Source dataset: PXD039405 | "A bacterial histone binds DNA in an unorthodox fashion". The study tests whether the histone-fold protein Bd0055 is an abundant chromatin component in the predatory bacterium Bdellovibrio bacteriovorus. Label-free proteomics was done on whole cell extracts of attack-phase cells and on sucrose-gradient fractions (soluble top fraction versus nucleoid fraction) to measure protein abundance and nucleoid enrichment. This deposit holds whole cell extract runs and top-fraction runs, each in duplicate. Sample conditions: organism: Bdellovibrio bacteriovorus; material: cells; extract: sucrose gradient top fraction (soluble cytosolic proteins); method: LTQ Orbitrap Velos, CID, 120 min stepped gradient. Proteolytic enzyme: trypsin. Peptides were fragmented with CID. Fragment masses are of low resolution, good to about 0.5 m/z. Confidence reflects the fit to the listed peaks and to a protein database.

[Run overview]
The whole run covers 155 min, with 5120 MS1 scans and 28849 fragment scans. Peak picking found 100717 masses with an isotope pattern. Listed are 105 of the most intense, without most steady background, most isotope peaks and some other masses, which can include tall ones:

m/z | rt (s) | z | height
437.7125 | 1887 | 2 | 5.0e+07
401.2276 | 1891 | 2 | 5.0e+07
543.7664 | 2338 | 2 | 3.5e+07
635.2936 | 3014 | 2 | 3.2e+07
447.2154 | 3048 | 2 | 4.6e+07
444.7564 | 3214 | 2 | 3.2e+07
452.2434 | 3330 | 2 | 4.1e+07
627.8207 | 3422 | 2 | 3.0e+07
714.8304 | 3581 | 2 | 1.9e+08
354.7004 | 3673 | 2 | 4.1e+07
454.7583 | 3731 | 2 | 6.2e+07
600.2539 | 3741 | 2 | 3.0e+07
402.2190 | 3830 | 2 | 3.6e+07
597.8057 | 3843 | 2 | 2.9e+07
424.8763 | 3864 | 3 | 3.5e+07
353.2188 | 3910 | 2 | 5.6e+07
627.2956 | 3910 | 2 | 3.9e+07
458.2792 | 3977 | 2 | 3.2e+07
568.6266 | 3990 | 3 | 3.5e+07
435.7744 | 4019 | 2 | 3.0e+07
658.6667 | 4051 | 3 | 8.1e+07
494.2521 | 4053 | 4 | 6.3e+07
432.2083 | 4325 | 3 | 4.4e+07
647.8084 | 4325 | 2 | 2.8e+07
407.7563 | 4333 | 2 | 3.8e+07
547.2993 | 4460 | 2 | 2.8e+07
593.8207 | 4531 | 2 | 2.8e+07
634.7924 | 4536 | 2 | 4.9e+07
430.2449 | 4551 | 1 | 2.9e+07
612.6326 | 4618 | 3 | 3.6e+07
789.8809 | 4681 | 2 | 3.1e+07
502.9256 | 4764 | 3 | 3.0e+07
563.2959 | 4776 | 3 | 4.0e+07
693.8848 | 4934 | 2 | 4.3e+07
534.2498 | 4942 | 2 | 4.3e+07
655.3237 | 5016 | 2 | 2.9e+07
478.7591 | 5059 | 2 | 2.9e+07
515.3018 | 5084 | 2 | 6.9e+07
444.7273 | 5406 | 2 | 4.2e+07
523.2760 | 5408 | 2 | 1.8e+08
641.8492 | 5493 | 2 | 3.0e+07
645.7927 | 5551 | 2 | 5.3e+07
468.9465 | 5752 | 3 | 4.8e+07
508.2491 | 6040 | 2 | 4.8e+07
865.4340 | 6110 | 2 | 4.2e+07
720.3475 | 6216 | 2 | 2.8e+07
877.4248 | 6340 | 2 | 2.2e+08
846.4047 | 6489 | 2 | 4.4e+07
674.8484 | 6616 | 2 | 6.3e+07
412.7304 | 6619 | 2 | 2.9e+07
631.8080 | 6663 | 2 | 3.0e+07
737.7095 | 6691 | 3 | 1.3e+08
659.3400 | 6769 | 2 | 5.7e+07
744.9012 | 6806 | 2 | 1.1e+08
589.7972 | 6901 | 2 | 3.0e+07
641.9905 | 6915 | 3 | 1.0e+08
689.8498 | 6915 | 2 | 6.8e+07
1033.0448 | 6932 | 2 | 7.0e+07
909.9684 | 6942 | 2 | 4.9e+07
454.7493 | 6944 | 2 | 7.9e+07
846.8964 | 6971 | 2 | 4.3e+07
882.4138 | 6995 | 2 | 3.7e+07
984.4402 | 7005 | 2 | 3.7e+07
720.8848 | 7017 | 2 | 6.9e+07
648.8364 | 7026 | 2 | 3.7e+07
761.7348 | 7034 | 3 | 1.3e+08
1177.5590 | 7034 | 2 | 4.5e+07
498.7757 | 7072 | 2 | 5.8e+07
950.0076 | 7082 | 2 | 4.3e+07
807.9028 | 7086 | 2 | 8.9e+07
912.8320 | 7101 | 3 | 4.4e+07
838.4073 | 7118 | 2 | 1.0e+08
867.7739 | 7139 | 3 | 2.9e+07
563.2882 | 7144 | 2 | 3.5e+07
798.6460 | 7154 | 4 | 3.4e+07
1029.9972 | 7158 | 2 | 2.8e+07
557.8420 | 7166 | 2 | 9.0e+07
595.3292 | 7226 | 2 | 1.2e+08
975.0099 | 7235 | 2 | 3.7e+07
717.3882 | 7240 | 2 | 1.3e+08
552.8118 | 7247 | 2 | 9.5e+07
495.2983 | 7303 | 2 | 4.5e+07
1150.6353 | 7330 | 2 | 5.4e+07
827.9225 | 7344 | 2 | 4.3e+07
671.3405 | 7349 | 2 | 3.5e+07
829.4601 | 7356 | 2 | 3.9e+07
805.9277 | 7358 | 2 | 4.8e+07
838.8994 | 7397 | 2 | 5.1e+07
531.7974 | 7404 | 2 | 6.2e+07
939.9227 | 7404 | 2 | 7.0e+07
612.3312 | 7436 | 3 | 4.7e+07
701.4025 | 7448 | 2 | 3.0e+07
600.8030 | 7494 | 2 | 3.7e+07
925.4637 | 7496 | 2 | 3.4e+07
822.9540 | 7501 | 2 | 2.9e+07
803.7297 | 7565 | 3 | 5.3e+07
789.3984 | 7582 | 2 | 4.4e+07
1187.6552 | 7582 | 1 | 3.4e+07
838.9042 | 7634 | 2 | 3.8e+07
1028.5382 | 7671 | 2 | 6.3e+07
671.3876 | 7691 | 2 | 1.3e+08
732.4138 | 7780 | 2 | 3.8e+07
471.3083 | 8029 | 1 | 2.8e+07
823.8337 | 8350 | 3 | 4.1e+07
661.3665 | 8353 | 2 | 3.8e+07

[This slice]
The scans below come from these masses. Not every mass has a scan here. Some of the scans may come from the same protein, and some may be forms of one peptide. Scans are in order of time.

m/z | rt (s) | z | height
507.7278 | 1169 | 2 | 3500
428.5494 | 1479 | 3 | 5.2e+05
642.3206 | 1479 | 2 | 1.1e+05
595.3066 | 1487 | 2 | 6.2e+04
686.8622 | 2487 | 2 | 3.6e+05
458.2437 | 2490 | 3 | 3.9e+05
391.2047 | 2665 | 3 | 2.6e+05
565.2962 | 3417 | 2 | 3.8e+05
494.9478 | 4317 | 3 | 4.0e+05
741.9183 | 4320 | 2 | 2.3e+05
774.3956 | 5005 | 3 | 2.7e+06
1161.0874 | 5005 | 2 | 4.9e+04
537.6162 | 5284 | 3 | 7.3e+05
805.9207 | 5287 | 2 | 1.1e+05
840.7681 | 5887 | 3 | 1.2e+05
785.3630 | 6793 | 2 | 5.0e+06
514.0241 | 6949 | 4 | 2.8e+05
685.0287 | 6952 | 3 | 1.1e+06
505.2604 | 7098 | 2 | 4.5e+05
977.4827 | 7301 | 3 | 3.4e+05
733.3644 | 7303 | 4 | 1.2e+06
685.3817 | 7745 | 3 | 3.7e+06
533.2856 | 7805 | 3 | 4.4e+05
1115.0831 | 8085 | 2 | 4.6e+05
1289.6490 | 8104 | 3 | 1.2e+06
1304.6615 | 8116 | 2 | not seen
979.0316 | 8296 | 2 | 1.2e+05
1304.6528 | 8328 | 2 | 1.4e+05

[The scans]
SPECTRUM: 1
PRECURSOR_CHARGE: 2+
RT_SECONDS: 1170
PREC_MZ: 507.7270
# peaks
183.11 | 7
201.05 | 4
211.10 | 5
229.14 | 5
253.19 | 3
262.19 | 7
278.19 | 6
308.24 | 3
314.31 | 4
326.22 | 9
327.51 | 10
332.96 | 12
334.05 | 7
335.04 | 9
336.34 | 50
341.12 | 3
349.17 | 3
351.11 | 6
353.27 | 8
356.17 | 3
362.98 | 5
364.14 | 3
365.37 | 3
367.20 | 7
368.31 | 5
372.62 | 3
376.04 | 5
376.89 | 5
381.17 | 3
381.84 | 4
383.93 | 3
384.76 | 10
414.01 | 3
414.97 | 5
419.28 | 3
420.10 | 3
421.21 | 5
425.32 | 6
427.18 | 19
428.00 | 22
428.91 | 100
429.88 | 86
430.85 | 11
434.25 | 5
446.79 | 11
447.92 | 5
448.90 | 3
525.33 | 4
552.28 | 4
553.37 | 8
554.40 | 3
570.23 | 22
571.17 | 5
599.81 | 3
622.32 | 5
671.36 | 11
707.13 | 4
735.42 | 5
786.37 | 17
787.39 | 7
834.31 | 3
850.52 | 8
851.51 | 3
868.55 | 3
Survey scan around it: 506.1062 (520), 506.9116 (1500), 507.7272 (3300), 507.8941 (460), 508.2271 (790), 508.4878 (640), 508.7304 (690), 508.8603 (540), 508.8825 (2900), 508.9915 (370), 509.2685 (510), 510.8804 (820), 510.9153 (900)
Explained peaks: y2 (262.19), y5 (570.23), y6 (671.36), y6²⁺ (336.34), y7 (786.37), b2 (229.14), y5-H2O (552.28), y5-NH3 (553.37), y7-H2O²⁺ (384.76), b2-H2O (211.10), b3-H2O (326.22), b4-H2O (427.18), b7-H2O (735.42), y5-NH3 isotope (554.40), y5 isotope (571.17), y7 isotope (787.39)
Candidate: EVDTGNHDK
Confidence in the match: 75%

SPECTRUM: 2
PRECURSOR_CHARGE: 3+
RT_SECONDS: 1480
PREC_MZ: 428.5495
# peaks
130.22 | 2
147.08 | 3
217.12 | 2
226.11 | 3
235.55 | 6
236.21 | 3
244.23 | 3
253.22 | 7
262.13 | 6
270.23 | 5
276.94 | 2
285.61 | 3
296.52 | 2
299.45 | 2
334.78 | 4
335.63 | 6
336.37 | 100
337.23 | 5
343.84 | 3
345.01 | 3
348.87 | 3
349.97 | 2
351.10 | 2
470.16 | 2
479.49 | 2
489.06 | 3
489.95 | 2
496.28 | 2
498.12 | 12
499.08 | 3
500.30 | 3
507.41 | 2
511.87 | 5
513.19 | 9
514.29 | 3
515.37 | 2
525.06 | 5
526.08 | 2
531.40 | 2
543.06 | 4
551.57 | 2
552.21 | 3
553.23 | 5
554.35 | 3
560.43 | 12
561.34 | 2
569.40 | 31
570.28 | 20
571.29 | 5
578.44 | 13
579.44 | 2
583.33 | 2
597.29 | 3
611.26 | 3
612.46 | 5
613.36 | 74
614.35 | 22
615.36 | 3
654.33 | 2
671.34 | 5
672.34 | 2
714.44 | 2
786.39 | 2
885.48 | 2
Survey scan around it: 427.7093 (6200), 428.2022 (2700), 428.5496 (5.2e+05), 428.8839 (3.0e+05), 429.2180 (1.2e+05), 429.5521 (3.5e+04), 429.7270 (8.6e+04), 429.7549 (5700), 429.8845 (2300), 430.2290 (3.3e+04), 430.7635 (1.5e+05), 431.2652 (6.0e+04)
Explained peaks: y1 (147.08), y2 (262.13), y4 (513.19), y5²⁺ (285.61), y6 (671.34), y6²⁺ (336.37), y7 (786.39), b2 (270.23), b5 (613.36), b6 (714.44), b9²⁺ (511.87), b10²⁺ (569.40), y2-H2O (244.23), y4-NH3 (496.28), y5-NH3 (553.23), b2-NH3 (253.22), b10-H2O²⁺ (560.43), y4 isotope (514.29), b5 isotope (614.35), y6 isotope (672.34)
Candidate: IREVDTGNHDK
Confidence in the match: 99%

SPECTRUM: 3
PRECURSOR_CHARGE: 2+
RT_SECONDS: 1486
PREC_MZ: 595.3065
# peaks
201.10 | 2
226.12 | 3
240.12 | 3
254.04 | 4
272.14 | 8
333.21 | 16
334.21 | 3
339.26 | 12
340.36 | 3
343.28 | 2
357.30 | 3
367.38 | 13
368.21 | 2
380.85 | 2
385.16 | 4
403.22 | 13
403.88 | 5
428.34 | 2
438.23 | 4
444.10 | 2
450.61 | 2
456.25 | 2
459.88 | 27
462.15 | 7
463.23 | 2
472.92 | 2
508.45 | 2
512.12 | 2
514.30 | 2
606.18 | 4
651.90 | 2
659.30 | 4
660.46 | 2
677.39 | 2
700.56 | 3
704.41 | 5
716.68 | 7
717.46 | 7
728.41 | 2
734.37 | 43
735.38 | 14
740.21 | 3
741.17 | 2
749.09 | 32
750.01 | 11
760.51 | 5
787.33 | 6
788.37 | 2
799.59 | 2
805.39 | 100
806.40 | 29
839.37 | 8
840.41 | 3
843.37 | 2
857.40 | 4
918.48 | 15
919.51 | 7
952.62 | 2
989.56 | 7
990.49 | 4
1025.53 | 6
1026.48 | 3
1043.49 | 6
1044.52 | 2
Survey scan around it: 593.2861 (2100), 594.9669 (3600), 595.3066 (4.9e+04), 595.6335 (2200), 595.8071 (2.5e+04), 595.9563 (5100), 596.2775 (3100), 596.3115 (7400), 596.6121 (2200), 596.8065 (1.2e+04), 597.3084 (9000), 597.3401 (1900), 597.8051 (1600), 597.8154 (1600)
Explained peaks: y3 (333.21), y4 (462.15), y6 (734.37), y7 (805.39), y7²⁺ (403.22), y8 (918.48), y8²⁺ (459.88), y9 (989.56), b2 (201.10), b3 (272.14), b4 (385.16), b5 (456.25), b7 (728.41), b8 (857.40), y7-H2O (787.33), b3-H2O (254.04), b5-H2O (438.23), b8-H2O (839.37), b10-H2O (1025.53), a4 (357.30), y4 isotope (463.23), y6 isotope (735.38), y7 isotope (806.40), y8 isotope (919.51), y9 isotope (990.49)
Candidate: EAAIAK[Carbamidomethyl]SEGEK
Confidence in the match: 65%

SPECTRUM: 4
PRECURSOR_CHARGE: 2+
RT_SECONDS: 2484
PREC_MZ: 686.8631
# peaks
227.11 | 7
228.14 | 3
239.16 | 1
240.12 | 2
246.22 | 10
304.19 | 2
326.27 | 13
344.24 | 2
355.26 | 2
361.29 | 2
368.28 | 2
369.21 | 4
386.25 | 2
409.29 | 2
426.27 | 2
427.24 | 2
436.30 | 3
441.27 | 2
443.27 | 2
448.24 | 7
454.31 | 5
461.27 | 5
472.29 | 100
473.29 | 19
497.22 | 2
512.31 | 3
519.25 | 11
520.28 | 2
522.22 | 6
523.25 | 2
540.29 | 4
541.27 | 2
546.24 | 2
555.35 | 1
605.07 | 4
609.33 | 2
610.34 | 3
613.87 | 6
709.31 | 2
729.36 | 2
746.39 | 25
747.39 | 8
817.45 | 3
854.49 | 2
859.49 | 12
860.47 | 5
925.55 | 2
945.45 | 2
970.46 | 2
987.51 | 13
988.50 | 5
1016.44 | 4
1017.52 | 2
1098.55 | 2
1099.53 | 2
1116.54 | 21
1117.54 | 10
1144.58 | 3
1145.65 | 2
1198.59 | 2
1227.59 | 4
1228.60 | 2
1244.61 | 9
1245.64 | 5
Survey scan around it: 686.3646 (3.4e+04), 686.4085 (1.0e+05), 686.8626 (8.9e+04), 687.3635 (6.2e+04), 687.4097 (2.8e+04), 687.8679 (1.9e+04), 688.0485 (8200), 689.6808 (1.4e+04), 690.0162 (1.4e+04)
Explained peaks: y2 (304.19), y4 (448.24), y5 (519.25), y7 (746.39), y8 (859.49), y9 (987.51), y10 (1116.54), y11 (1244.61), b3 (386.25), b7 (854.49), b8 (925.55), b11 (1198.59), y10-H2O (1098.55), y11-NH3 (1227.59), b2-H2O (239.16), b2-NH3 (240.12), b3-H2O (368.28), b3-NH3 (369.21), b4-NH3 (497.22), b5-H2O (609.33), b5-NH3 (610.34), y5 isotope (520.28), y7 isotope (747.39), y8 isotope (860.47), y9 isotope (988.50), y10 isotope (1117.54), y11-NH3 isotope (1228.60), y11 isotope (1245.64)
Candidate: KQEQINLASGER
Confidence in the match: 99%

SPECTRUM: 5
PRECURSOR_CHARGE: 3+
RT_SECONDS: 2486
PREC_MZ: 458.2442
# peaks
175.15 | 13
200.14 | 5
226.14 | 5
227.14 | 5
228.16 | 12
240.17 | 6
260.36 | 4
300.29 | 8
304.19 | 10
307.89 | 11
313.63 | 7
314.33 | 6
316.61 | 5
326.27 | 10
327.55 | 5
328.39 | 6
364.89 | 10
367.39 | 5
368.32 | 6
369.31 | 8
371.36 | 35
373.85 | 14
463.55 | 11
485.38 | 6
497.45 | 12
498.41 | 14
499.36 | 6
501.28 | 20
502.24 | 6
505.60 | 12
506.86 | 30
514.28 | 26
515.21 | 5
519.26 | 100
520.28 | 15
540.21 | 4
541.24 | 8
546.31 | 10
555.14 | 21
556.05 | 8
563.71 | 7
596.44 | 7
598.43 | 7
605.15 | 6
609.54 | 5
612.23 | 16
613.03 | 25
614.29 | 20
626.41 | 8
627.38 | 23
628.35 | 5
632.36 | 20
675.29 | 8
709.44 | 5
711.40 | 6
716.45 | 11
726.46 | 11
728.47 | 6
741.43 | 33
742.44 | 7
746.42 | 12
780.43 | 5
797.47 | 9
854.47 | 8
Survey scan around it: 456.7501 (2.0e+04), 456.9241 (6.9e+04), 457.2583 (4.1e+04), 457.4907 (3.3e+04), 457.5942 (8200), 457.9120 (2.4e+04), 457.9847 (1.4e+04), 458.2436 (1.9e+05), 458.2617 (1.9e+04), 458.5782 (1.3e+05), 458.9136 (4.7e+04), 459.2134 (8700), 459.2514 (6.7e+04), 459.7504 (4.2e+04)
The same neutral mass as scan 4, in a different charge state and at about the same time. The peaks in common include scan 4's b7, y2, y5 and y7.
Explained peaks: y1 (175.15), y2 (304.19), y5 (519.26), y6 (632.36), y6²⁺ (316.61), y7 (746.42), y7²⁺ (373.85), b4 (514.28), b5 (627.38), b5²⁺ (314.33), b6 (741.43), b6²⁺ (371.36), b7 (854.47), b8²⁺ (463.55), b9²⁺ (506.86), y5-H2O (501.28), y6-H2O²⁺ (307.89), y7-H2O²⁺ (364.89), b2-NH3 (240.17), b3-H2O (368.32), b4 isotope (515.21), y5 isotope (520.28), b5 isotope (628.35), b6 isotope (742.44)
Candidate: KQEQINLASGER
Confidence in the match: 99%

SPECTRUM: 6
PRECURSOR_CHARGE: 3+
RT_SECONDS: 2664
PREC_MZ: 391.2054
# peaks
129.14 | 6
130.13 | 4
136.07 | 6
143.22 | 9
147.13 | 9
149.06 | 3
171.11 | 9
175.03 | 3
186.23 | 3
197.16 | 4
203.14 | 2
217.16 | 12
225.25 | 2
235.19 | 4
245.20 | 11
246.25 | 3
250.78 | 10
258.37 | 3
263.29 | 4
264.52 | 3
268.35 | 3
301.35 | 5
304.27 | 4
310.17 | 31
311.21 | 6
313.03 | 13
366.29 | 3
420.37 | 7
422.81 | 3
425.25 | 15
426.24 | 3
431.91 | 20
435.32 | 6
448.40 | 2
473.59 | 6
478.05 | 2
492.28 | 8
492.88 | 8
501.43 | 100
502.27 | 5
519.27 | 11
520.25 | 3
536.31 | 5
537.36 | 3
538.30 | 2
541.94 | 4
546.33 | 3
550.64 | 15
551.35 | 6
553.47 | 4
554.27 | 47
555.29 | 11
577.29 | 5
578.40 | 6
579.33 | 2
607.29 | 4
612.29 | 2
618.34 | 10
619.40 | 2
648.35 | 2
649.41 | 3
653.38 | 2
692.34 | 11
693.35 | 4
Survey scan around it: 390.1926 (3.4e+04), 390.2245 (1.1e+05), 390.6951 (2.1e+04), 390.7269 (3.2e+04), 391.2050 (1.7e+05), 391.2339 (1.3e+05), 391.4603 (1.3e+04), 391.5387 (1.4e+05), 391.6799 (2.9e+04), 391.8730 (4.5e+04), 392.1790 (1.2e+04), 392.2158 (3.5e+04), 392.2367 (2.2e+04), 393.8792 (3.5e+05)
Explained peaks: y1 (147.13), y2 (310.17), y3 (425.25), y4 (554.27), y5 (653.38), y7²⁺ (501.43), y8²⁺ (550.64), b2 (171.11), b4 (519.27), b5 (618.34), b7²⁺ (431.91), y1-H2O (129.14), a2 (143.22), immonium Y (136.07), y3 isotope (426.24), b4 isotope (520.25), y4 isotope (555.29), b5 isotope (619.40)
Candidate: AVK[Carbamidomethyl]YVEDYK
Confidence in the match: 75%

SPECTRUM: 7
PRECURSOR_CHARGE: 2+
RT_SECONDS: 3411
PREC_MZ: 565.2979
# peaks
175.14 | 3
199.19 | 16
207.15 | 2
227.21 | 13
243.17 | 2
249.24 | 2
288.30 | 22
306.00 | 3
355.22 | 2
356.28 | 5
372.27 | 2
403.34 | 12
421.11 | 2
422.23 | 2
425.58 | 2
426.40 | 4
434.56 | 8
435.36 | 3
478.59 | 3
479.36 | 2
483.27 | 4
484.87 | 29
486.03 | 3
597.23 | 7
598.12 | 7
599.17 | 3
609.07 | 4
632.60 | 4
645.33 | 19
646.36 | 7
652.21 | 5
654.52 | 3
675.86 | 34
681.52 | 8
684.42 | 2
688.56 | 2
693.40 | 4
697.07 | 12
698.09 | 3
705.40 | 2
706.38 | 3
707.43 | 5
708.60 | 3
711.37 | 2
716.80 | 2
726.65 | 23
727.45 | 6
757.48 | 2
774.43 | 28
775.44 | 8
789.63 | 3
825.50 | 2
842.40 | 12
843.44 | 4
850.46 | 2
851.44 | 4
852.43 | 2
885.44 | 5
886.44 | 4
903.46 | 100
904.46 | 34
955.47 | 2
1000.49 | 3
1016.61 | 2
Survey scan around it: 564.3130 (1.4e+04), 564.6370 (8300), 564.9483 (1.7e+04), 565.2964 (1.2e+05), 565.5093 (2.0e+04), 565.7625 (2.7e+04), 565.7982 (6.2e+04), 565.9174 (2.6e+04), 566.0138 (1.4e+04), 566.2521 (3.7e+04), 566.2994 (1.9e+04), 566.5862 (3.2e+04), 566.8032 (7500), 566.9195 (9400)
Explained peaks: y1 (175.14), y2 (288.30), y3 (403.34), y5 (645.33), y6 (774.43), y7 (903.46), y8 (1016.61), b2 (227.21), b3 (356.28), b6 (727.45), b7 (842.40), b8 (955.47), y6-NH3 (757.48), y7-H2O (885.44), b7-NH3 (825.50), a2 (199.19), y5 isotope (646.36), y6 isotope (775.44), b7 isotope (843.44), y7 isotope (904.46)
Candidate: LIEENQDLR
Confidence in the match: 99%

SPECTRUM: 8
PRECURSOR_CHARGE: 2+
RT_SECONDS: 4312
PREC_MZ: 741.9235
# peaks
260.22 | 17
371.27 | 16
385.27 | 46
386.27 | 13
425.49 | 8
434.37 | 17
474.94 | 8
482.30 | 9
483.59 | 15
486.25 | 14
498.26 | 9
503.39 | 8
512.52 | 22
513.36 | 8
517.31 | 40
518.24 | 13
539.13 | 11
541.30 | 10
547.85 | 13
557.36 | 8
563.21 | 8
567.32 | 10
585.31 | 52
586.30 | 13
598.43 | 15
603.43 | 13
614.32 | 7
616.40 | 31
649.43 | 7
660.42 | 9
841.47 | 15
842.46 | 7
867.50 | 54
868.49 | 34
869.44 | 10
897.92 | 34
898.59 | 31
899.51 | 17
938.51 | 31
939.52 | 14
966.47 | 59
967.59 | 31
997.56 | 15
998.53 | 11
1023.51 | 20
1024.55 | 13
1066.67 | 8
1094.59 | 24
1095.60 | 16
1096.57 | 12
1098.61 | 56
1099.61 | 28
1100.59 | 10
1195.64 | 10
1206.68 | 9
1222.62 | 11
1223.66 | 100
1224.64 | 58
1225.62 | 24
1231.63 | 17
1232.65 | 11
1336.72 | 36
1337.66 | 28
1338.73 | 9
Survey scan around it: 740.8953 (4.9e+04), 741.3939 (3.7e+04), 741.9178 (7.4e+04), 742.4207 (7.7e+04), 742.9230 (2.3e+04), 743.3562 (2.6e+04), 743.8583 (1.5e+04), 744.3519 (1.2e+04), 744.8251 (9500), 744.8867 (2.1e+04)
Explained peaks: y2 (260.22), y5 (517.31), y6 (616.40), y8 (841.47), y9 (898.59), y10 (997.56), y11 (1098.61), b3 (385.27), b4 (486.25), b5 (585.31), b8 (867.50), b8²⁺ (434.37), b9 (966.47), b10 (1023.51), b10²⁺ (512.52), b11 (1094.59), b11²⁺ (547.85), b12 (1223.66), b13 (1336.72), y3-H2O (371.27), b5-H2O (567.32), b12-NH3 (1206.68), a5 (557.36), a6 (614.32), y6-H2O or y12-H2O²⁺ (598.43), y12-H2O or a12 (1195.64), b3 isotope (386.27), y5 isotope (518.24), b5 isotope (586.30), y8 isotope (842.46), b8 isotope (868.49), y9 isotope (899.51), b9 isotope (967.59), y10 isotope (998.53), b10 isotope (1024.55), b11 isotope (1095.60), y11 isotope (1099.61), b12 isotope (1224.64), b13 isotope (1337.66)
Candidate: RIDTVGPQVGAELK
Confidence in the match: 99%

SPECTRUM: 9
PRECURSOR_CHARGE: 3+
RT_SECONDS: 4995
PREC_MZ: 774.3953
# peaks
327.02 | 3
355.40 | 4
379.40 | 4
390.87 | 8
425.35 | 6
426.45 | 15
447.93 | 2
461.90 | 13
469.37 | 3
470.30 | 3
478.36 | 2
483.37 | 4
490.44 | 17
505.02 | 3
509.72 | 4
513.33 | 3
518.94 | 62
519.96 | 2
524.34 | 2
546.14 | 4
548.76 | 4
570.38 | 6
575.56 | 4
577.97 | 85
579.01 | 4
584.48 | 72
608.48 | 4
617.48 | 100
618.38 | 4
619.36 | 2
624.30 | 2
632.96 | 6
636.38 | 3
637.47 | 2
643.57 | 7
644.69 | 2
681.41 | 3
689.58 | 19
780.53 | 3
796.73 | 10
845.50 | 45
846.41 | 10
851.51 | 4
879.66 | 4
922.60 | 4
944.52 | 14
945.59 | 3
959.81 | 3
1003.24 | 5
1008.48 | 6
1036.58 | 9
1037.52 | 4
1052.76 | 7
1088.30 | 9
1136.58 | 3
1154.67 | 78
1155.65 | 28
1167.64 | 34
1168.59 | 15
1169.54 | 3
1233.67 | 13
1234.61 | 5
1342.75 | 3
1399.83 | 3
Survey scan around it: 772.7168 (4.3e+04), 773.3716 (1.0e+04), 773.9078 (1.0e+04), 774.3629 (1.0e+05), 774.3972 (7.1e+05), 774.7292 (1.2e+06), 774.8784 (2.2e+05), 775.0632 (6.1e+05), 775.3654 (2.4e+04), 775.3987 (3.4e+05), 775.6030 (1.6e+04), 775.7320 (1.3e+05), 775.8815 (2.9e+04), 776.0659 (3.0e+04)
Explained peaks: y8 (845.50), y9 (944.52), y11 (1154.67), y11²⁺ (577.97), y13 (1342.75), y14 (1399.83), b6 (524.34), b9²⁺ (355.40), b10 (780.53), b10²⁺ (390.87), b11 (851.51), b11²⁺ (426.45), b12 (922.60), b12²⁺ (461.90), b13²⁺ (490.44), b14 (1036.58), b14²⁺ (518.94), b15 (1167.64), b15²⁺ (584.48), b16²⁺ (632.96), b17²⁺ (689.58), b19²⁺ (796.73), b23²⁺ (1003.24), b24²⁺ (1052.76), b25²⁺ (1088.30), y11-H2O (1136.58), a5 (425.35), y8 isotope (846.41), y9 isotope (945.59), b14 isotope (1037.52), y11 isotope (1155.65), b15 isotope (1168.59)
Candidate: RGAAPAAGGAAAGGMPLVDPNDSVAK
Confidence in the match: 99%

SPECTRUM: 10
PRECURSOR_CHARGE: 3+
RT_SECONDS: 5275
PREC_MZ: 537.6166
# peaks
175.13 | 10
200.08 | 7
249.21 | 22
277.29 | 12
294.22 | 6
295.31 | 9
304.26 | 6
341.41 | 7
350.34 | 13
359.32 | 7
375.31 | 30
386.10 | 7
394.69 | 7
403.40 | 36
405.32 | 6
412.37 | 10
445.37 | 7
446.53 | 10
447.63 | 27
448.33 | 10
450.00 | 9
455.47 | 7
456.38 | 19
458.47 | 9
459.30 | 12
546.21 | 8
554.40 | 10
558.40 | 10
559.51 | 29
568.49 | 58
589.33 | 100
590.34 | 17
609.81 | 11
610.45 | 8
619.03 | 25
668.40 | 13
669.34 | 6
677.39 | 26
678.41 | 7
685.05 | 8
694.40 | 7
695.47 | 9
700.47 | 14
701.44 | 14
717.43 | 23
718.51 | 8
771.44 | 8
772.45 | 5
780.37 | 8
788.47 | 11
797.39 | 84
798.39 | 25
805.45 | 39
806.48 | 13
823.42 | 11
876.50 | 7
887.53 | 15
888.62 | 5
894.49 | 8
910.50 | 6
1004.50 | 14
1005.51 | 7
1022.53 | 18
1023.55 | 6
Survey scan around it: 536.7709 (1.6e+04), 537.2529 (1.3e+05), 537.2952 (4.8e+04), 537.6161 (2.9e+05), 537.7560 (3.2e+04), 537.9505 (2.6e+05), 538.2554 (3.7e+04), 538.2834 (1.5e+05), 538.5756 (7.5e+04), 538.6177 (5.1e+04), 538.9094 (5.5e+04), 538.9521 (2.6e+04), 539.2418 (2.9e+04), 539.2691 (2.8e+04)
Explained peaks: y1 (175.13), y2 (304.26), y3 (375.31), y5 (589.33), y5²⁺ (295.31), y6 (717.43), y6²⁺ (359.32), y7 (788.47), y7²⁺ (394.69), y12²⁺ (685.05), b6 (695.47), b7 (823.42), b7²⁺ (412.37), b8 (894.49), b8²⁺ (447.63), b9 (1022.53), b10²⁺ (568.49), b11²⁺ (619.03), y6-NH3 (700.47), b6-H2O (677.39), b7-H2O (805.45), b7-H2O²⁺ (403.40), b8-H2O (876.50), b9-H2O (1004.50), b11-H2O²⁺ (609.81), y5 isotope (590.34), b6-H2O isotope (678.41), y6 isotope (718.51), b7-H2O isotope (806.48), b9 isotope (1023.55)
Candidate: EILHAMQAQITAER
Confidence in the match: 99%

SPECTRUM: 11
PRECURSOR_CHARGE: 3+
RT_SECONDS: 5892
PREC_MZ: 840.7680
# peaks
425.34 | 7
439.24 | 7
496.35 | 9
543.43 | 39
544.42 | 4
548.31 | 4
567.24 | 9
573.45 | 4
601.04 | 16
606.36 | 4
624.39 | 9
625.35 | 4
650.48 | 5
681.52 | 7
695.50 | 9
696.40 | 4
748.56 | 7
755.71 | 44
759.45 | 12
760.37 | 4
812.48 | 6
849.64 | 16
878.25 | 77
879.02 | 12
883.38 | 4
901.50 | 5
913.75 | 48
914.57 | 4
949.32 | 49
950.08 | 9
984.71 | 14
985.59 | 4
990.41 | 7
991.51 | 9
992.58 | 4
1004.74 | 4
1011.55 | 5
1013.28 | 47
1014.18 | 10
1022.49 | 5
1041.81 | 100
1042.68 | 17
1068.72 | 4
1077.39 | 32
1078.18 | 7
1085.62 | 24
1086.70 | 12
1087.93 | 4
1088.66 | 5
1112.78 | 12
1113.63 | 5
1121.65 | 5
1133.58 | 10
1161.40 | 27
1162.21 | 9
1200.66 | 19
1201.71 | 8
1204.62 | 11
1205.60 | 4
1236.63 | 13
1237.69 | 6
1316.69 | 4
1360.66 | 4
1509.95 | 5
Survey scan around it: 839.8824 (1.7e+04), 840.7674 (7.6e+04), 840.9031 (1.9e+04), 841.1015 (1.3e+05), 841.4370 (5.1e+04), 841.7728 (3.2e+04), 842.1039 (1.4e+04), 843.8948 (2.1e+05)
Explained peaks: y5 (573.45), y7 (759.45), y10 (1085.62), y10²⁺ (543.43), y11 (1200.66), y11²⁺ (601.04), y12²⁺ (650.48), y14 (1509.95), y14²⁺ (755.71), y16²⁺ (849.64), y17²⁺ (878.25), y18²⁺ (913.75), y19²⁺ (949.32), y20²⁺ (984.71), y21²⁺ (1013.28), y22²⁺ (1041.81), y23²⁺ (1077.39), y24²⁺ (1112.78), y25²⁺ (1161.40), b6 (439.24), b7 (496.35), b9 (624.39), b10 (695.50), b14 (1011.55), b9-H2O (606.36), b9 isotope (625.35), b10 isotope (696.40), y7 isotope (760.37), y10 isotope (1086.70), y11 isotope (1201.71)
Candidate: GAAPAAGGAAAGGMPLVDPNDSVAK[Carbamidomethyl]AVK
Confidence in the match: 60%
Alternatives: GAAPAAGGAAAGGMPLVDPNDSVAKAVK[Carbamidomethyl] - 5%
Too few site-determining ions to place the modification firmly.

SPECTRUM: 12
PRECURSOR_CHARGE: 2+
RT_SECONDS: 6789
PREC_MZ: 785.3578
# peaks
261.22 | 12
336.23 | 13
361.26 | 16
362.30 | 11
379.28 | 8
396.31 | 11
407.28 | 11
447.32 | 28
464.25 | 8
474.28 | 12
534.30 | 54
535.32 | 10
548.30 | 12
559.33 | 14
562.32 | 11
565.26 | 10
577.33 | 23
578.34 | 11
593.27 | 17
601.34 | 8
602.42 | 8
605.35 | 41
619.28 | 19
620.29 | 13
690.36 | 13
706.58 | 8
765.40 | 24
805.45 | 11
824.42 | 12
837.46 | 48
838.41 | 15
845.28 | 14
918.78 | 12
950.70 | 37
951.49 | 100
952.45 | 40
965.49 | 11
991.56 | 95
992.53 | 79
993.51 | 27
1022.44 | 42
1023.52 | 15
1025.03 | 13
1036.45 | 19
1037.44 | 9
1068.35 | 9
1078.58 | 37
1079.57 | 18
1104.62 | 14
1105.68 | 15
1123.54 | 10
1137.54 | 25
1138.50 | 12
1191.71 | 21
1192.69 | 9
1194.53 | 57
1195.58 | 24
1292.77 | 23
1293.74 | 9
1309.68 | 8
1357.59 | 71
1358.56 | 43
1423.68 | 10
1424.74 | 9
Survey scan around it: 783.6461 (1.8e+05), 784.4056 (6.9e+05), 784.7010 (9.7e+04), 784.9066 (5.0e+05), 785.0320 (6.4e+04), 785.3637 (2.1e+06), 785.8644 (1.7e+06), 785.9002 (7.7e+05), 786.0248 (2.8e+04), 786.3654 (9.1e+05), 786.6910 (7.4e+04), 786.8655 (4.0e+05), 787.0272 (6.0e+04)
Explained peaks: y2 (261.22), y3 (447.32), y4 (534.30), y5 (605.35), y6 (765.40), y7 (951.49), y8 (1022.44), y9 (1137.54), y10 (1194.53), y11 (1357.59), b5 (548.30), b6 (619.28), b7 (805.45), b8 (965.49), b9 (1036.45), b10 (1123.54), b11 (1309.68), b12 (1423.68), b6-H2O (601.34), y4 isotope (535.32), y7 isotope (952.45), y8 isotope (1023.52), b9 isotope (1037.44), y9 isotope (1138.50), y10 isotope (1195.58), y11 isotope (1358.56), b12 isotope (1424.74)
Candidate: LVYGDAWC[Carbamidomethyl]ASWNK
Confidence in the match: 99%

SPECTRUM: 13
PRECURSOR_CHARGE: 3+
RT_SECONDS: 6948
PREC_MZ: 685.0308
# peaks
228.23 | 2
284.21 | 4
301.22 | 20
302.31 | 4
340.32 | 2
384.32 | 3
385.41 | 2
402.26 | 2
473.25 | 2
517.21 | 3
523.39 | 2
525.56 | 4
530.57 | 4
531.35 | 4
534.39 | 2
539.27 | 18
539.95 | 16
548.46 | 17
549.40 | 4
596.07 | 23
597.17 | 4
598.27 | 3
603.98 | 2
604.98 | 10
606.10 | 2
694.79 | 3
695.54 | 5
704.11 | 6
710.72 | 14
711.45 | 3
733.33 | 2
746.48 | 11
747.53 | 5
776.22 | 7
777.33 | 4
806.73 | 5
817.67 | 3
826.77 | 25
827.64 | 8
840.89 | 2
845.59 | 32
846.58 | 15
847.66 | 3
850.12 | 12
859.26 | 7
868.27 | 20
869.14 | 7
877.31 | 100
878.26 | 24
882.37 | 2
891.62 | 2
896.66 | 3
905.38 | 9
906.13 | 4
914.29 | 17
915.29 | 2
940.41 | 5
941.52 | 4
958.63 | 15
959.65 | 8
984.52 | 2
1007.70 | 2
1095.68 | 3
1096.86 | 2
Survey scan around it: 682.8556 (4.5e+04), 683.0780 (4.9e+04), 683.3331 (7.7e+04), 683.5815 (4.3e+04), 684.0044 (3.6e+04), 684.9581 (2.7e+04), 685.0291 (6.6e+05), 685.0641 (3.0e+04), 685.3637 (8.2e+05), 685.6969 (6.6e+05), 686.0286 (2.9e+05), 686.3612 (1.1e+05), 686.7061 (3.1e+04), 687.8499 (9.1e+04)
Explained peaks: y6 (746.48), y7 (845.59), y8 (958.63), y13²⁺ (710.72), y14²⁺ (776.22), y15²⁺ (826.77), y16²⁺ (877.31), b2 (301.22), b3 (402.26), b13²⁺ (704.11), y16-H2O²⁺ (868.27), b3-H2O (384.32), b10-H2O²⁺ or y9-H2O²⁺ (539.27), b10²⁺ or y9²⁺ (548.46), b11-H2O²⁺ or y10-H2O²⁺ (596.07), y10²⁺ or b11²⁺ (604.98), y6 isotope (747.53), y7 isotope (846.58), y8 isotope (959.65)
Candidate: YHTTMGPGLHIVVPFIDR
Confidence in the match: 99%

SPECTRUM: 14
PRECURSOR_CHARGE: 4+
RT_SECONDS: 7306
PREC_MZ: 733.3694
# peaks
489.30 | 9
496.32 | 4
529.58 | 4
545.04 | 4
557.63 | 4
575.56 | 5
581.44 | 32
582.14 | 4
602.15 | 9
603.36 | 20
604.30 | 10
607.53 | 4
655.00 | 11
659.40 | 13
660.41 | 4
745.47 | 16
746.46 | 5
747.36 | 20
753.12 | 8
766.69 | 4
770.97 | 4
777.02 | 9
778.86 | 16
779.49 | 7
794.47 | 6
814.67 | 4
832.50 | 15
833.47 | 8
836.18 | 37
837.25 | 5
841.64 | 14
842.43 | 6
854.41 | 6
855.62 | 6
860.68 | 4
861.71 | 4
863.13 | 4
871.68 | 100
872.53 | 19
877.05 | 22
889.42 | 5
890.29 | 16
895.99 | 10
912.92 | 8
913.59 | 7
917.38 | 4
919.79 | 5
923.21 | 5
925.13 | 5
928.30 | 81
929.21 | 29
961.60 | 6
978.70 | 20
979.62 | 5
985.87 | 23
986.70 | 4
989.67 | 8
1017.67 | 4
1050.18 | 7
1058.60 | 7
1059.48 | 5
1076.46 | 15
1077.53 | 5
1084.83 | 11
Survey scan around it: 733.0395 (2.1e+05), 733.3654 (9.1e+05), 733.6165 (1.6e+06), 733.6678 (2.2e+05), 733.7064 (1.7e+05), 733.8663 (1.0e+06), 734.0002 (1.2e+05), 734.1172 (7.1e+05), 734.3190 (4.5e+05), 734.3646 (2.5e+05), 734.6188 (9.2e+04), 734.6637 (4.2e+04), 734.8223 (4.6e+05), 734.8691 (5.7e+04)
Explained peaks: y4 (489.30), y5 (603.36), y7 (745.47), y8 (832.50), y9 (961.60), y10 (1076.46), b13²⁺ (778.86), b14²⁺ (836.18), b15²⁺ (871.68), b15³⁺ (581.44), b16²⁺ (928.30), b17²⁺ (985.87), b18²⁺ (1050.18), b21³⁺ (777.02), b23³⁺ (877.05), b24³⁺ (895.99), y5 isotope (604.30), y7 isotope (746.46), y8 isotope (833.47), y10 isotope (1077.53)
Candidate: TFEERDHINTTIVNAIDESAANWGVK
Confidence in the match: 90%

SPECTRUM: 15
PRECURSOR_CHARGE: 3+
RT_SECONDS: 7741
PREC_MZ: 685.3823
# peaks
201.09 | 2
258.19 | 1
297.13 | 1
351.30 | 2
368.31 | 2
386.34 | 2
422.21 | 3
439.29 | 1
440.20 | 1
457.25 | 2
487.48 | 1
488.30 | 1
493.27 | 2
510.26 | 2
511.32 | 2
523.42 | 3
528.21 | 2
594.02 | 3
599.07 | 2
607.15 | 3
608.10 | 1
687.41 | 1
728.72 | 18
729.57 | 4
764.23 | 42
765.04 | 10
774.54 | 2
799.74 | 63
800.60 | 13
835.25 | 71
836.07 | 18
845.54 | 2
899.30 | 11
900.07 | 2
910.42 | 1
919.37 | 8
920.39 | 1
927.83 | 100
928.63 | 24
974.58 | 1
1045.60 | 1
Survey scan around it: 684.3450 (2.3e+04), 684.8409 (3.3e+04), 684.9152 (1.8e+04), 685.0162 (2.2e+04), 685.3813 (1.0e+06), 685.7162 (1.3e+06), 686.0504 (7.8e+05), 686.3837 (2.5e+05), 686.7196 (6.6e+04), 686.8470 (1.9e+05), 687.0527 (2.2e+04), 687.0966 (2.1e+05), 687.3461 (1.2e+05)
Explained peaks: y8 (845.54), y10²⁺ (523.42), y14²⁺ (728.72), y15²⁺ (764.23), y16²⁺ (799.74), y17²⁺ (835.25), y18²⁺ (899.30), y19²⁺ (927.83), b4 (386.34), b5 (457.25)
Candidate: AEGQAAAILAIAEASAEALRK
Confidence in the match: 99%

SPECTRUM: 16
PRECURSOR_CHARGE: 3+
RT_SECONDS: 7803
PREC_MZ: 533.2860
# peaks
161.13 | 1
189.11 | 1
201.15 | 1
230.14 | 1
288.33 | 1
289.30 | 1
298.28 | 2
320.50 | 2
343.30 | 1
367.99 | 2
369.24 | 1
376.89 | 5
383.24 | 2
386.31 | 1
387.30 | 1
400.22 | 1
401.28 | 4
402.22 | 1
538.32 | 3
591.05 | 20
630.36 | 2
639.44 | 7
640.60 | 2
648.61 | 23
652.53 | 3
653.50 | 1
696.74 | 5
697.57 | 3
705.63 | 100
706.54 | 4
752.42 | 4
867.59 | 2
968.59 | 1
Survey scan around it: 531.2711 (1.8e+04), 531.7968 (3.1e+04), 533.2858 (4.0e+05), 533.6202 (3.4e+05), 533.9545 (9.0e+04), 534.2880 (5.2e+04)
Explained peaks: y3 (401.28), y4 (538.32), y5 (639.44), y6 (752.42), y6²⁺ (376.89), y8 (968.59), y10²⁺ (591.05), y11²⁺ (648.61), y12²⁺ (705.63), b6 (630.36), y3 isotope (402.22), y5 isotope (640.60)
Candidate: GMNDLVTDITHLIR
Confidence in the match: 99%

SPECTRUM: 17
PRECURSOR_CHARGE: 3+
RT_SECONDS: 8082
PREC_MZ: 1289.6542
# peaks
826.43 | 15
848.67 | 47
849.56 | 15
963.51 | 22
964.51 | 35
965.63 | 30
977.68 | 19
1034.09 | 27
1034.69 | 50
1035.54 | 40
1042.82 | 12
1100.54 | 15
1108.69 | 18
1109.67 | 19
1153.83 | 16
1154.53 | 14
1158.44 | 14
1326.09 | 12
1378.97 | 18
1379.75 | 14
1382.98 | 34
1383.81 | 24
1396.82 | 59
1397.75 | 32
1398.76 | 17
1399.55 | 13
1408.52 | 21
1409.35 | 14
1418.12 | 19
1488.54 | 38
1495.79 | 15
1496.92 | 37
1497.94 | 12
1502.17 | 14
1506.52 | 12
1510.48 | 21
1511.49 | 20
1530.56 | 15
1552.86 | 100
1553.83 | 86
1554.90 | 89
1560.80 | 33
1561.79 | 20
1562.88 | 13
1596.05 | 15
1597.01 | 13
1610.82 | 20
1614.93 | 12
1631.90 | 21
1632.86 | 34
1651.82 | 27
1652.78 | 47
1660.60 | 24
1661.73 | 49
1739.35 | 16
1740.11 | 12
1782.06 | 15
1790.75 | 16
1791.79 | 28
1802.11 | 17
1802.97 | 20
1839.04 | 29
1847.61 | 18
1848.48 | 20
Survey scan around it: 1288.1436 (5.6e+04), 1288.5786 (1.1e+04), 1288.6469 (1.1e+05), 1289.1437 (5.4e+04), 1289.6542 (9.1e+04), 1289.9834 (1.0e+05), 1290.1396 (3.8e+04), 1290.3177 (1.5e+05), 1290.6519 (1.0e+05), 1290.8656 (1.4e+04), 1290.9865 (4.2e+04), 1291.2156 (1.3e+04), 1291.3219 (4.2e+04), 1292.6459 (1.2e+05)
Explained peaks: y7 (848.67), y8 (977.68), y9 (1034.69), y12 (1396.82), y13 (1495.79), y14 (1552.86), y22²⁺ (1154.53), y26²⁺ (1382.98), y33²⁺ (1739.35), b14 (1560.80), b15 (1631.90), b17 (1802.11), b21²⁺ (1108.69), b22²⁺ (1158.44), b29²⁺ (1510.48), b31²⁺ (1596.05), b32²⁺ (1660.60), b34²⁺ (1790.75), b15-NH3 (1614.93), b27-H2O²⁺ (1408.52), y7 isotope (849.56), y9 isotope (1035.54), y12 isotope (1397.75), b14 isotope (1561.79)
Candidate: FDQGVTIDQVRDSVAGLDLGEVGVQSFGEGNEFIIR
Confidence in the match: 90%

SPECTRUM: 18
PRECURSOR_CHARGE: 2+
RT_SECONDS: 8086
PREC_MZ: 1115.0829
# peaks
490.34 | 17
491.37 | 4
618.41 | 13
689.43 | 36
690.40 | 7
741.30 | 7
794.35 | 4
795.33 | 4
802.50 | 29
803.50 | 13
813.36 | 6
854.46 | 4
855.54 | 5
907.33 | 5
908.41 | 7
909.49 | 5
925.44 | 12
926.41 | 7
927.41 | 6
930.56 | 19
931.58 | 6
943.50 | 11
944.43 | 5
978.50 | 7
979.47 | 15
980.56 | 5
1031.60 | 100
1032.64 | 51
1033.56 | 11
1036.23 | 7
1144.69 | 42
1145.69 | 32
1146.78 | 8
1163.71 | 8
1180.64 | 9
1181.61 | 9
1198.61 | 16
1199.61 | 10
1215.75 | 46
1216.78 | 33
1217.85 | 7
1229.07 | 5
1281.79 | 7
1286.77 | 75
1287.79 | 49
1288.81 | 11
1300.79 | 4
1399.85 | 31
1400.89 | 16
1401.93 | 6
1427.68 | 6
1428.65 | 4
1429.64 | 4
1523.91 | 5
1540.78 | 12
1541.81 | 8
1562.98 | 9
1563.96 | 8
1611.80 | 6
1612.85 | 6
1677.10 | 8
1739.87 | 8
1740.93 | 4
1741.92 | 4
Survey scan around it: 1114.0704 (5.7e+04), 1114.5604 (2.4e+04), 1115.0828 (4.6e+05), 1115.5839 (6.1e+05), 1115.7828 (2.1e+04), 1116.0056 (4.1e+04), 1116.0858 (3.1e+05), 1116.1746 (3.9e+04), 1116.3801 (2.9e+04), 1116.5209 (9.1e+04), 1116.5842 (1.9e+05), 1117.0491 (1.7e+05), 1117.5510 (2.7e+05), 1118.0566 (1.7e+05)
Explained peaks: y4 (490.34), y5 (618.41), y6 (689.43), y7 (802.50), y8 (930.56), y9 (1031.60), y10 (1144.69), y11 (1215.75), y12 (1286.77), y13 (1399.85), y14 (1562.98), y15 (1677.10), y19²⁺ (1036.23), b9 (943.50), b12 (1198.61), b14 (1427.68), b15 (1540.78), b16 (1611.80), b17 (1739.87), b8-NH3 (813.36), b9-H2O (925.44), b12-H2O (1180.64), b15-NH3 (1523.91), y4 isotope (491.37), y6 isotope (690.40), y7 isotope (803.50), y8 isotope (931.58), b9 isotope (944.43), y9 isotope (1032.64), y10 isotope (1145.69), b12 isotope (1199.61), y11 isotope (1216.78), y12 isotope (1287.79), y13 isotope (1400.89), b14 isotope (1428.65), b15 isotope (1541.81), y14 isotope (1563.96), b16 isotope (1612.85), b17 isotope (1740.93)
Candidate: ASYGSSNYIAAITQLAQTTLR
Confidence in the match: 99%

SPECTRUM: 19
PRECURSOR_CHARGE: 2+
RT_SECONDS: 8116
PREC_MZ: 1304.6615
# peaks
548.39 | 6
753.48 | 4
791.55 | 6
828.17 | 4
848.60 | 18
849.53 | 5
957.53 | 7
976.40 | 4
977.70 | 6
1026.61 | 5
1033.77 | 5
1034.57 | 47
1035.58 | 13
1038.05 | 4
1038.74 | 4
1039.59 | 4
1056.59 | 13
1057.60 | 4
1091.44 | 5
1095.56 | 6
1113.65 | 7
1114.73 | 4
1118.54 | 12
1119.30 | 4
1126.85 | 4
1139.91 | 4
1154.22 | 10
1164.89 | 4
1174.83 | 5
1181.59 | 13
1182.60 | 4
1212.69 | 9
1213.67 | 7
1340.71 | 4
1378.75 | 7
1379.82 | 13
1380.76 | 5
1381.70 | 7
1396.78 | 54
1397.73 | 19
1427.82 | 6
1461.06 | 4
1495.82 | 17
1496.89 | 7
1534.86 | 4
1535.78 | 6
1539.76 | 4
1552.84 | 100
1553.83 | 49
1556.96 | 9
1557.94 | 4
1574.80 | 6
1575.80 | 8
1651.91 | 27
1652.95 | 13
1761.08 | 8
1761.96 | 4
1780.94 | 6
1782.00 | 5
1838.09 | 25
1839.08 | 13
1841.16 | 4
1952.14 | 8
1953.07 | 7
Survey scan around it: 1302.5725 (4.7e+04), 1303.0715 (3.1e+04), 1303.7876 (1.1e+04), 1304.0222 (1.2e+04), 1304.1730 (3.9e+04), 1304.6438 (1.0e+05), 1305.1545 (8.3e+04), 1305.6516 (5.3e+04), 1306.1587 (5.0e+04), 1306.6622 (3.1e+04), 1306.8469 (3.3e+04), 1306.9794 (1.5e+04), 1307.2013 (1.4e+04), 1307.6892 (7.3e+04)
Relative to scan 17, the neutral mass is about 1258.63 Da lighter. Shared peaks include scan 17's y7, y8, y9, y12, y13, y14 and y22²⁺.
Explained peaks: y4 (548.39), y6 (791.55), y7 (848.60), y8 (977.70), y9 (1034.57), y10 (1181.59), y12 (1396.78), y13 (1495.82), y14 (1552.84), y15 (1651.91), y16 (1780.94), y17 (1838.09), y19²⁺ (1033.77), y21²⁺ (1118.54), y22²⁺ (1154.22), b10 (957.53), b11 (1056.59), b12 (1113.65), b13 (1212.69), b14 (1340.71), b15 (1427.82), b16 (1574.80), y12-H2O (1378.75), y12-NH3 (1379.82), y14-H2O (1534.86), y14-NH3 (1535.78), b8-H2O (753.48), b12-H2O (1095.56), b16-H2O (1556.96), y7 isotope (849.53), y9 isotope (1035.58), b11 isotope (1057.60), b12 isotope (1114.73), y10 isotope (1182.60), b13 isotope (1213.67), y12-NH3 isotope (1380.76), y12 isotope (1397.73), y13 isotope (1496.89), y14 isotope (1553.83), y15 isotope (1652.95), y16 isotope (1782.00), y17 isotope (1839.08)
Candidate: DSVAGLDLGEVGVQSFGEGNEFIIR
Confidence in the match: 90%

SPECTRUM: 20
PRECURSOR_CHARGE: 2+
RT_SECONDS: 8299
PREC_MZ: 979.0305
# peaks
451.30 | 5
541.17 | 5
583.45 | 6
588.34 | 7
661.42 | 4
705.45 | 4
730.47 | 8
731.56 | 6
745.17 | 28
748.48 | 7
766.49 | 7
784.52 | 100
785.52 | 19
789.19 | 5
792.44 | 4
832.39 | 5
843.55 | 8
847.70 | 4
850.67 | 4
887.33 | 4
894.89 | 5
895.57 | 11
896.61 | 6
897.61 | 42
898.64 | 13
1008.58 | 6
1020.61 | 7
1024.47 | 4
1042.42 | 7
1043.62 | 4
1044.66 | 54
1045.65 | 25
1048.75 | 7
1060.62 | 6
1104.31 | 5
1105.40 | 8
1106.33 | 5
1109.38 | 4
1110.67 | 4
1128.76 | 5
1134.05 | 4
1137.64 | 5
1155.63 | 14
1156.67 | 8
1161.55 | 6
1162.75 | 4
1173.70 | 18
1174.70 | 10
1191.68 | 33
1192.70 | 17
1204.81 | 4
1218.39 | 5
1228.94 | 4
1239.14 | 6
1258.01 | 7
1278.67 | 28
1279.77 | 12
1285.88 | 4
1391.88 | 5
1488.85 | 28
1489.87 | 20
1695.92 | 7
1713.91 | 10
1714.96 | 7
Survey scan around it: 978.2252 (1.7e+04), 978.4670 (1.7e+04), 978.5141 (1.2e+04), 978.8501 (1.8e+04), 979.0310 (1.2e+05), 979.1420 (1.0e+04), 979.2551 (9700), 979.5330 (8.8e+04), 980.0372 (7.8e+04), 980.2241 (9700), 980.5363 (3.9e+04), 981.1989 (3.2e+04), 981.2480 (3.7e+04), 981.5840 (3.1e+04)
Explained peaks: y6 (588.34), y8 (784.52), y9 (897.61), y10 (1044.66), y11 (1191.68), y12 (1278.67), y13 (1391.88), y14 (1488.85), y14²⁺ (745.17), b9 (1060.62), b16 (1713.91), b4-H2O (451.30), b6-H2O (661.42), b7-H2O (748.48), b8-H2O (895.57), b10-H2O (1155.63), b16-H2O (1695.92), b10 or y11-H2O (1173.70), y8 isotope (785.52), b8-H2O isotope (896.61), y9 isotope (898.64), y10 isotope (1045.65), b10-H2O isotope (1156.67), y11 isotope (1192.70), y12 isotope (1279.77), y14 isotope (1489.87), b16 isotope (1714.96)
Candidate: FFSSPLSFFLPVGSTVPK
Confidence in the match: 99%

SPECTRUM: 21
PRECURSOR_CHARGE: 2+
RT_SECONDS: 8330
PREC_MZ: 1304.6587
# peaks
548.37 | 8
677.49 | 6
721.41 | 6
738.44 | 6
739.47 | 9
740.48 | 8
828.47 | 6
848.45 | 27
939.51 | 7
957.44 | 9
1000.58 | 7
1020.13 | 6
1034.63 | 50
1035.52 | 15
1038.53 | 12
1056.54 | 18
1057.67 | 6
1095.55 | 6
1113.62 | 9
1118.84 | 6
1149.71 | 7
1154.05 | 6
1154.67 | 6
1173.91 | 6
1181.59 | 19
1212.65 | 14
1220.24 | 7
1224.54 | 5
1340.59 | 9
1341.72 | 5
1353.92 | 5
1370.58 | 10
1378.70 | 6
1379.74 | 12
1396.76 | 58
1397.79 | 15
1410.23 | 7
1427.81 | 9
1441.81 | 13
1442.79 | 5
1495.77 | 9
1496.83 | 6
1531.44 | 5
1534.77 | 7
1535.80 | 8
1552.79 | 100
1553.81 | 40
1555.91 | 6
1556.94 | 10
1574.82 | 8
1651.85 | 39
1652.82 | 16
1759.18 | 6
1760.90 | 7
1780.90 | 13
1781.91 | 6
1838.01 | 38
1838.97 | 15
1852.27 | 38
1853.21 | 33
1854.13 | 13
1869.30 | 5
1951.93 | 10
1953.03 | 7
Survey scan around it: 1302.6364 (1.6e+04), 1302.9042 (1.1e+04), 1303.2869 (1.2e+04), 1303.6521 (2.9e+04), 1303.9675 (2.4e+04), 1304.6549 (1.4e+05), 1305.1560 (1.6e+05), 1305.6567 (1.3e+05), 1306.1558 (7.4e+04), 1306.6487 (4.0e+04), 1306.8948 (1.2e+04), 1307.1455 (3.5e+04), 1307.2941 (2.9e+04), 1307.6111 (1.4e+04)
Same precursor as scan 19, but 4 min later. Recurring here: scan 19's y12, y13, y14, y15, y16, y17, y21²⁺ and y22²⁺.
Explained peaks: y4 (548.37), y5 (677.49), y7 (848.45), y9 (1034.63), y10 (1181.59), y12 (1396.76), y13 (1495.77), y14 (1552.79), y15 (1651.85), y16 (1780.90), y17 (1838.01), y21²⁺ (1118.84), y22²⁺ (1154.05), b9 (828.47), b10 (957.44), b11 (1056.54), b12 (1113.62), b13 (1212.65), b14 (1340.59), b15 (1427.81), b16 (1574.82), b18 (1760.90), y12-H2O (1378.70), y12-NH3 (1379.74), y13-H2O²⁺ (739.47), y14-H2O (1534.77), y14-NH3 (1535.80), b10-H2O (939.51), b11-H2O (1038.53), b12-H2O (1095.55), y9 isotope (1035.52), b11 isotope (1057.67), b14 isotope (1341.72), y12 isotope (1397.79), y13 isotope (1496.83), y14 isotope (1553.81), y15 isotope (1652.82), y16 isotope (1781.91), y17 isotope (1838.97)
Candidate: DSVAGLDLGEVGVQSFGEGNEFIIR
Confidence in the match: 99%

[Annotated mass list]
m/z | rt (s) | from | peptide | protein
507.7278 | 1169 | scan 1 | EVDTGNHDK (uncertain) | secF, if the peptide is right
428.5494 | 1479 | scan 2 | IREVDTGNHDK | secF
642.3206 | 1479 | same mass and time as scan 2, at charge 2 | IREVDTGNHDK | secF
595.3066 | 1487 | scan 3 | EAAIAK[Carbamidomethyl]SEGEK (uncertain) | Putative membrane protein with protease subunit (Q6MJU3), if the peptide is right
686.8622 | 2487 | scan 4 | KQEQINLASGER | Putative membrane protein with protease subunit (Q6MJU3)
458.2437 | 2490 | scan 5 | KQEQINLASGER | Putative membrane protein with protease subunit (Q6MJU3)
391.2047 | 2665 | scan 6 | AVK[Carbamidomethyl]YVEDYK (uncertain) | High-potential iron-sulfur protein (Q6MM43), if the peptide is right
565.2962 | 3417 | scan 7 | LIEENQDLR | Recombinase (Q6MKV6)
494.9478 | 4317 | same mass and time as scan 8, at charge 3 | RIDTVGPQVGAELK | secF
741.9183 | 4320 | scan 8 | RIDTVGPQVGAELK | secF
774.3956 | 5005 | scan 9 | RGAAPAAGGAAAGGMPLVDPNDSVAK | High-potential iron-sulfur protein (Q6MM43)
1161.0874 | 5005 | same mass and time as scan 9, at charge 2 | RGAAPAAGGAAAGGMPLVDPNDSVAK | High-potential iron-sulfur protein (Q6MM43)
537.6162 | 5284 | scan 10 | EILHAMQAQITAER | Putative membrane protein with protease subunit (Q6MJU3)
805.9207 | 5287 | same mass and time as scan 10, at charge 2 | EILHAMQAQITAER | Putative membrane protein with protease subunit (Q6MJU3)
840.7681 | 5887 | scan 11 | GAAPAAGGAAAGGMPLVDPNDSVAK[Carbamidomethyl]AVK (uncertain) | High-potential iron-sulfur protein (Q6MM43), if the peptide is right
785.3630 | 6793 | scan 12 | LVYGDAWC[Carbamidomethyl]ASWNK | High-potential iron-sulfur protein (Q6MM43)
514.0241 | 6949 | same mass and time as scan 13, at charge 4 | YHTTMGPGLHIVVPFIDR | Putative membrane protein with protease subunit (Q6MJU3)
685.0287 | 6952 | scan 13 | YHTTMGPGLHIVVPFIDR | Putative membrane protein with protease subunit (Q6MJU3)
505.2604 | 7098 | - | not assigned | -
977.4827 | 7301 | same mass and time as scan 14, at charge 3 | TFEERDHINTTIVNAIDESAANWGVK | Putative membrane protein with protease subunit (Q6MJU3)
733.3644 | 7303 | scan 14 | TFEERDHINTTIVNAIDESAANWGVK | Putative membrane protein with protease subunit (Q6MJU3)
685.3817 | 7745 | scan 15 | AEGQAAAILAIAEASAEALRK | Putative membrane protein with protease subunit (Q6MJU3)
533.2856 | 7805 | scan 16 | GMNDLVTDITHLIR | Recombinase (Q6MKV6)
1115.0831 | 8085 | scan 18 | ASYGSSNYIAAITQLAQTTLR | Putative membrane protein with protease subunit (Q6MJU3)
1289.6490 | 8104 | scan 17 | FDQGVTIDQVRDSVAGLDLGEVGVQSFGEGNEFIIR | secF
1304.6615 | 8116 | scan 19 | DSVAGLDLGEVGVQSFGEGNEFIIR | secF
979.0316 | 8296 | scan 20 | FFSSPLSFFLPVGSTVPK | Recombinase (Q6MKV6)
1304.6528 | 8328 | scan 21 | DSVAGLDLGEVGVQSFGEGNEFIIR | secF

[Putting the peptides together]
- Scans 2, 8, 17, 19 and 21: 4 peptides of Protein-export membrane protein SecF (secF, Q6MKZ3). These scans cover residues 57-92, 132-145 and 223-233 of its 312 residues. Scan 1 may belong here too.
- Scans 4, 5, 10, 13, 14, 15 and 18: 6 peptides of Putative membrane protein with protease subunit (Bd2675, Q6MJU3). These scans cover residues 42-59, 102-122, 133-158, 172-185, 198-209 and 227-247 of its 307 residues. Scan 3 may belong here too.
- Scans 7, 16 and 20: 3 peptides of Recombinase (Bd2271, Q6MKV6). These scans cover residues 319-327, 443-456 and 671-688 of its 696 residues.
- Scans 9 and 12: 2 peptides of High-potential iron-sulfur protein (Bd1802, Q6MM43). These scans cover residues 38-63 and 109-121 of its 123 residues. Scans 6 and 11 may belong here too.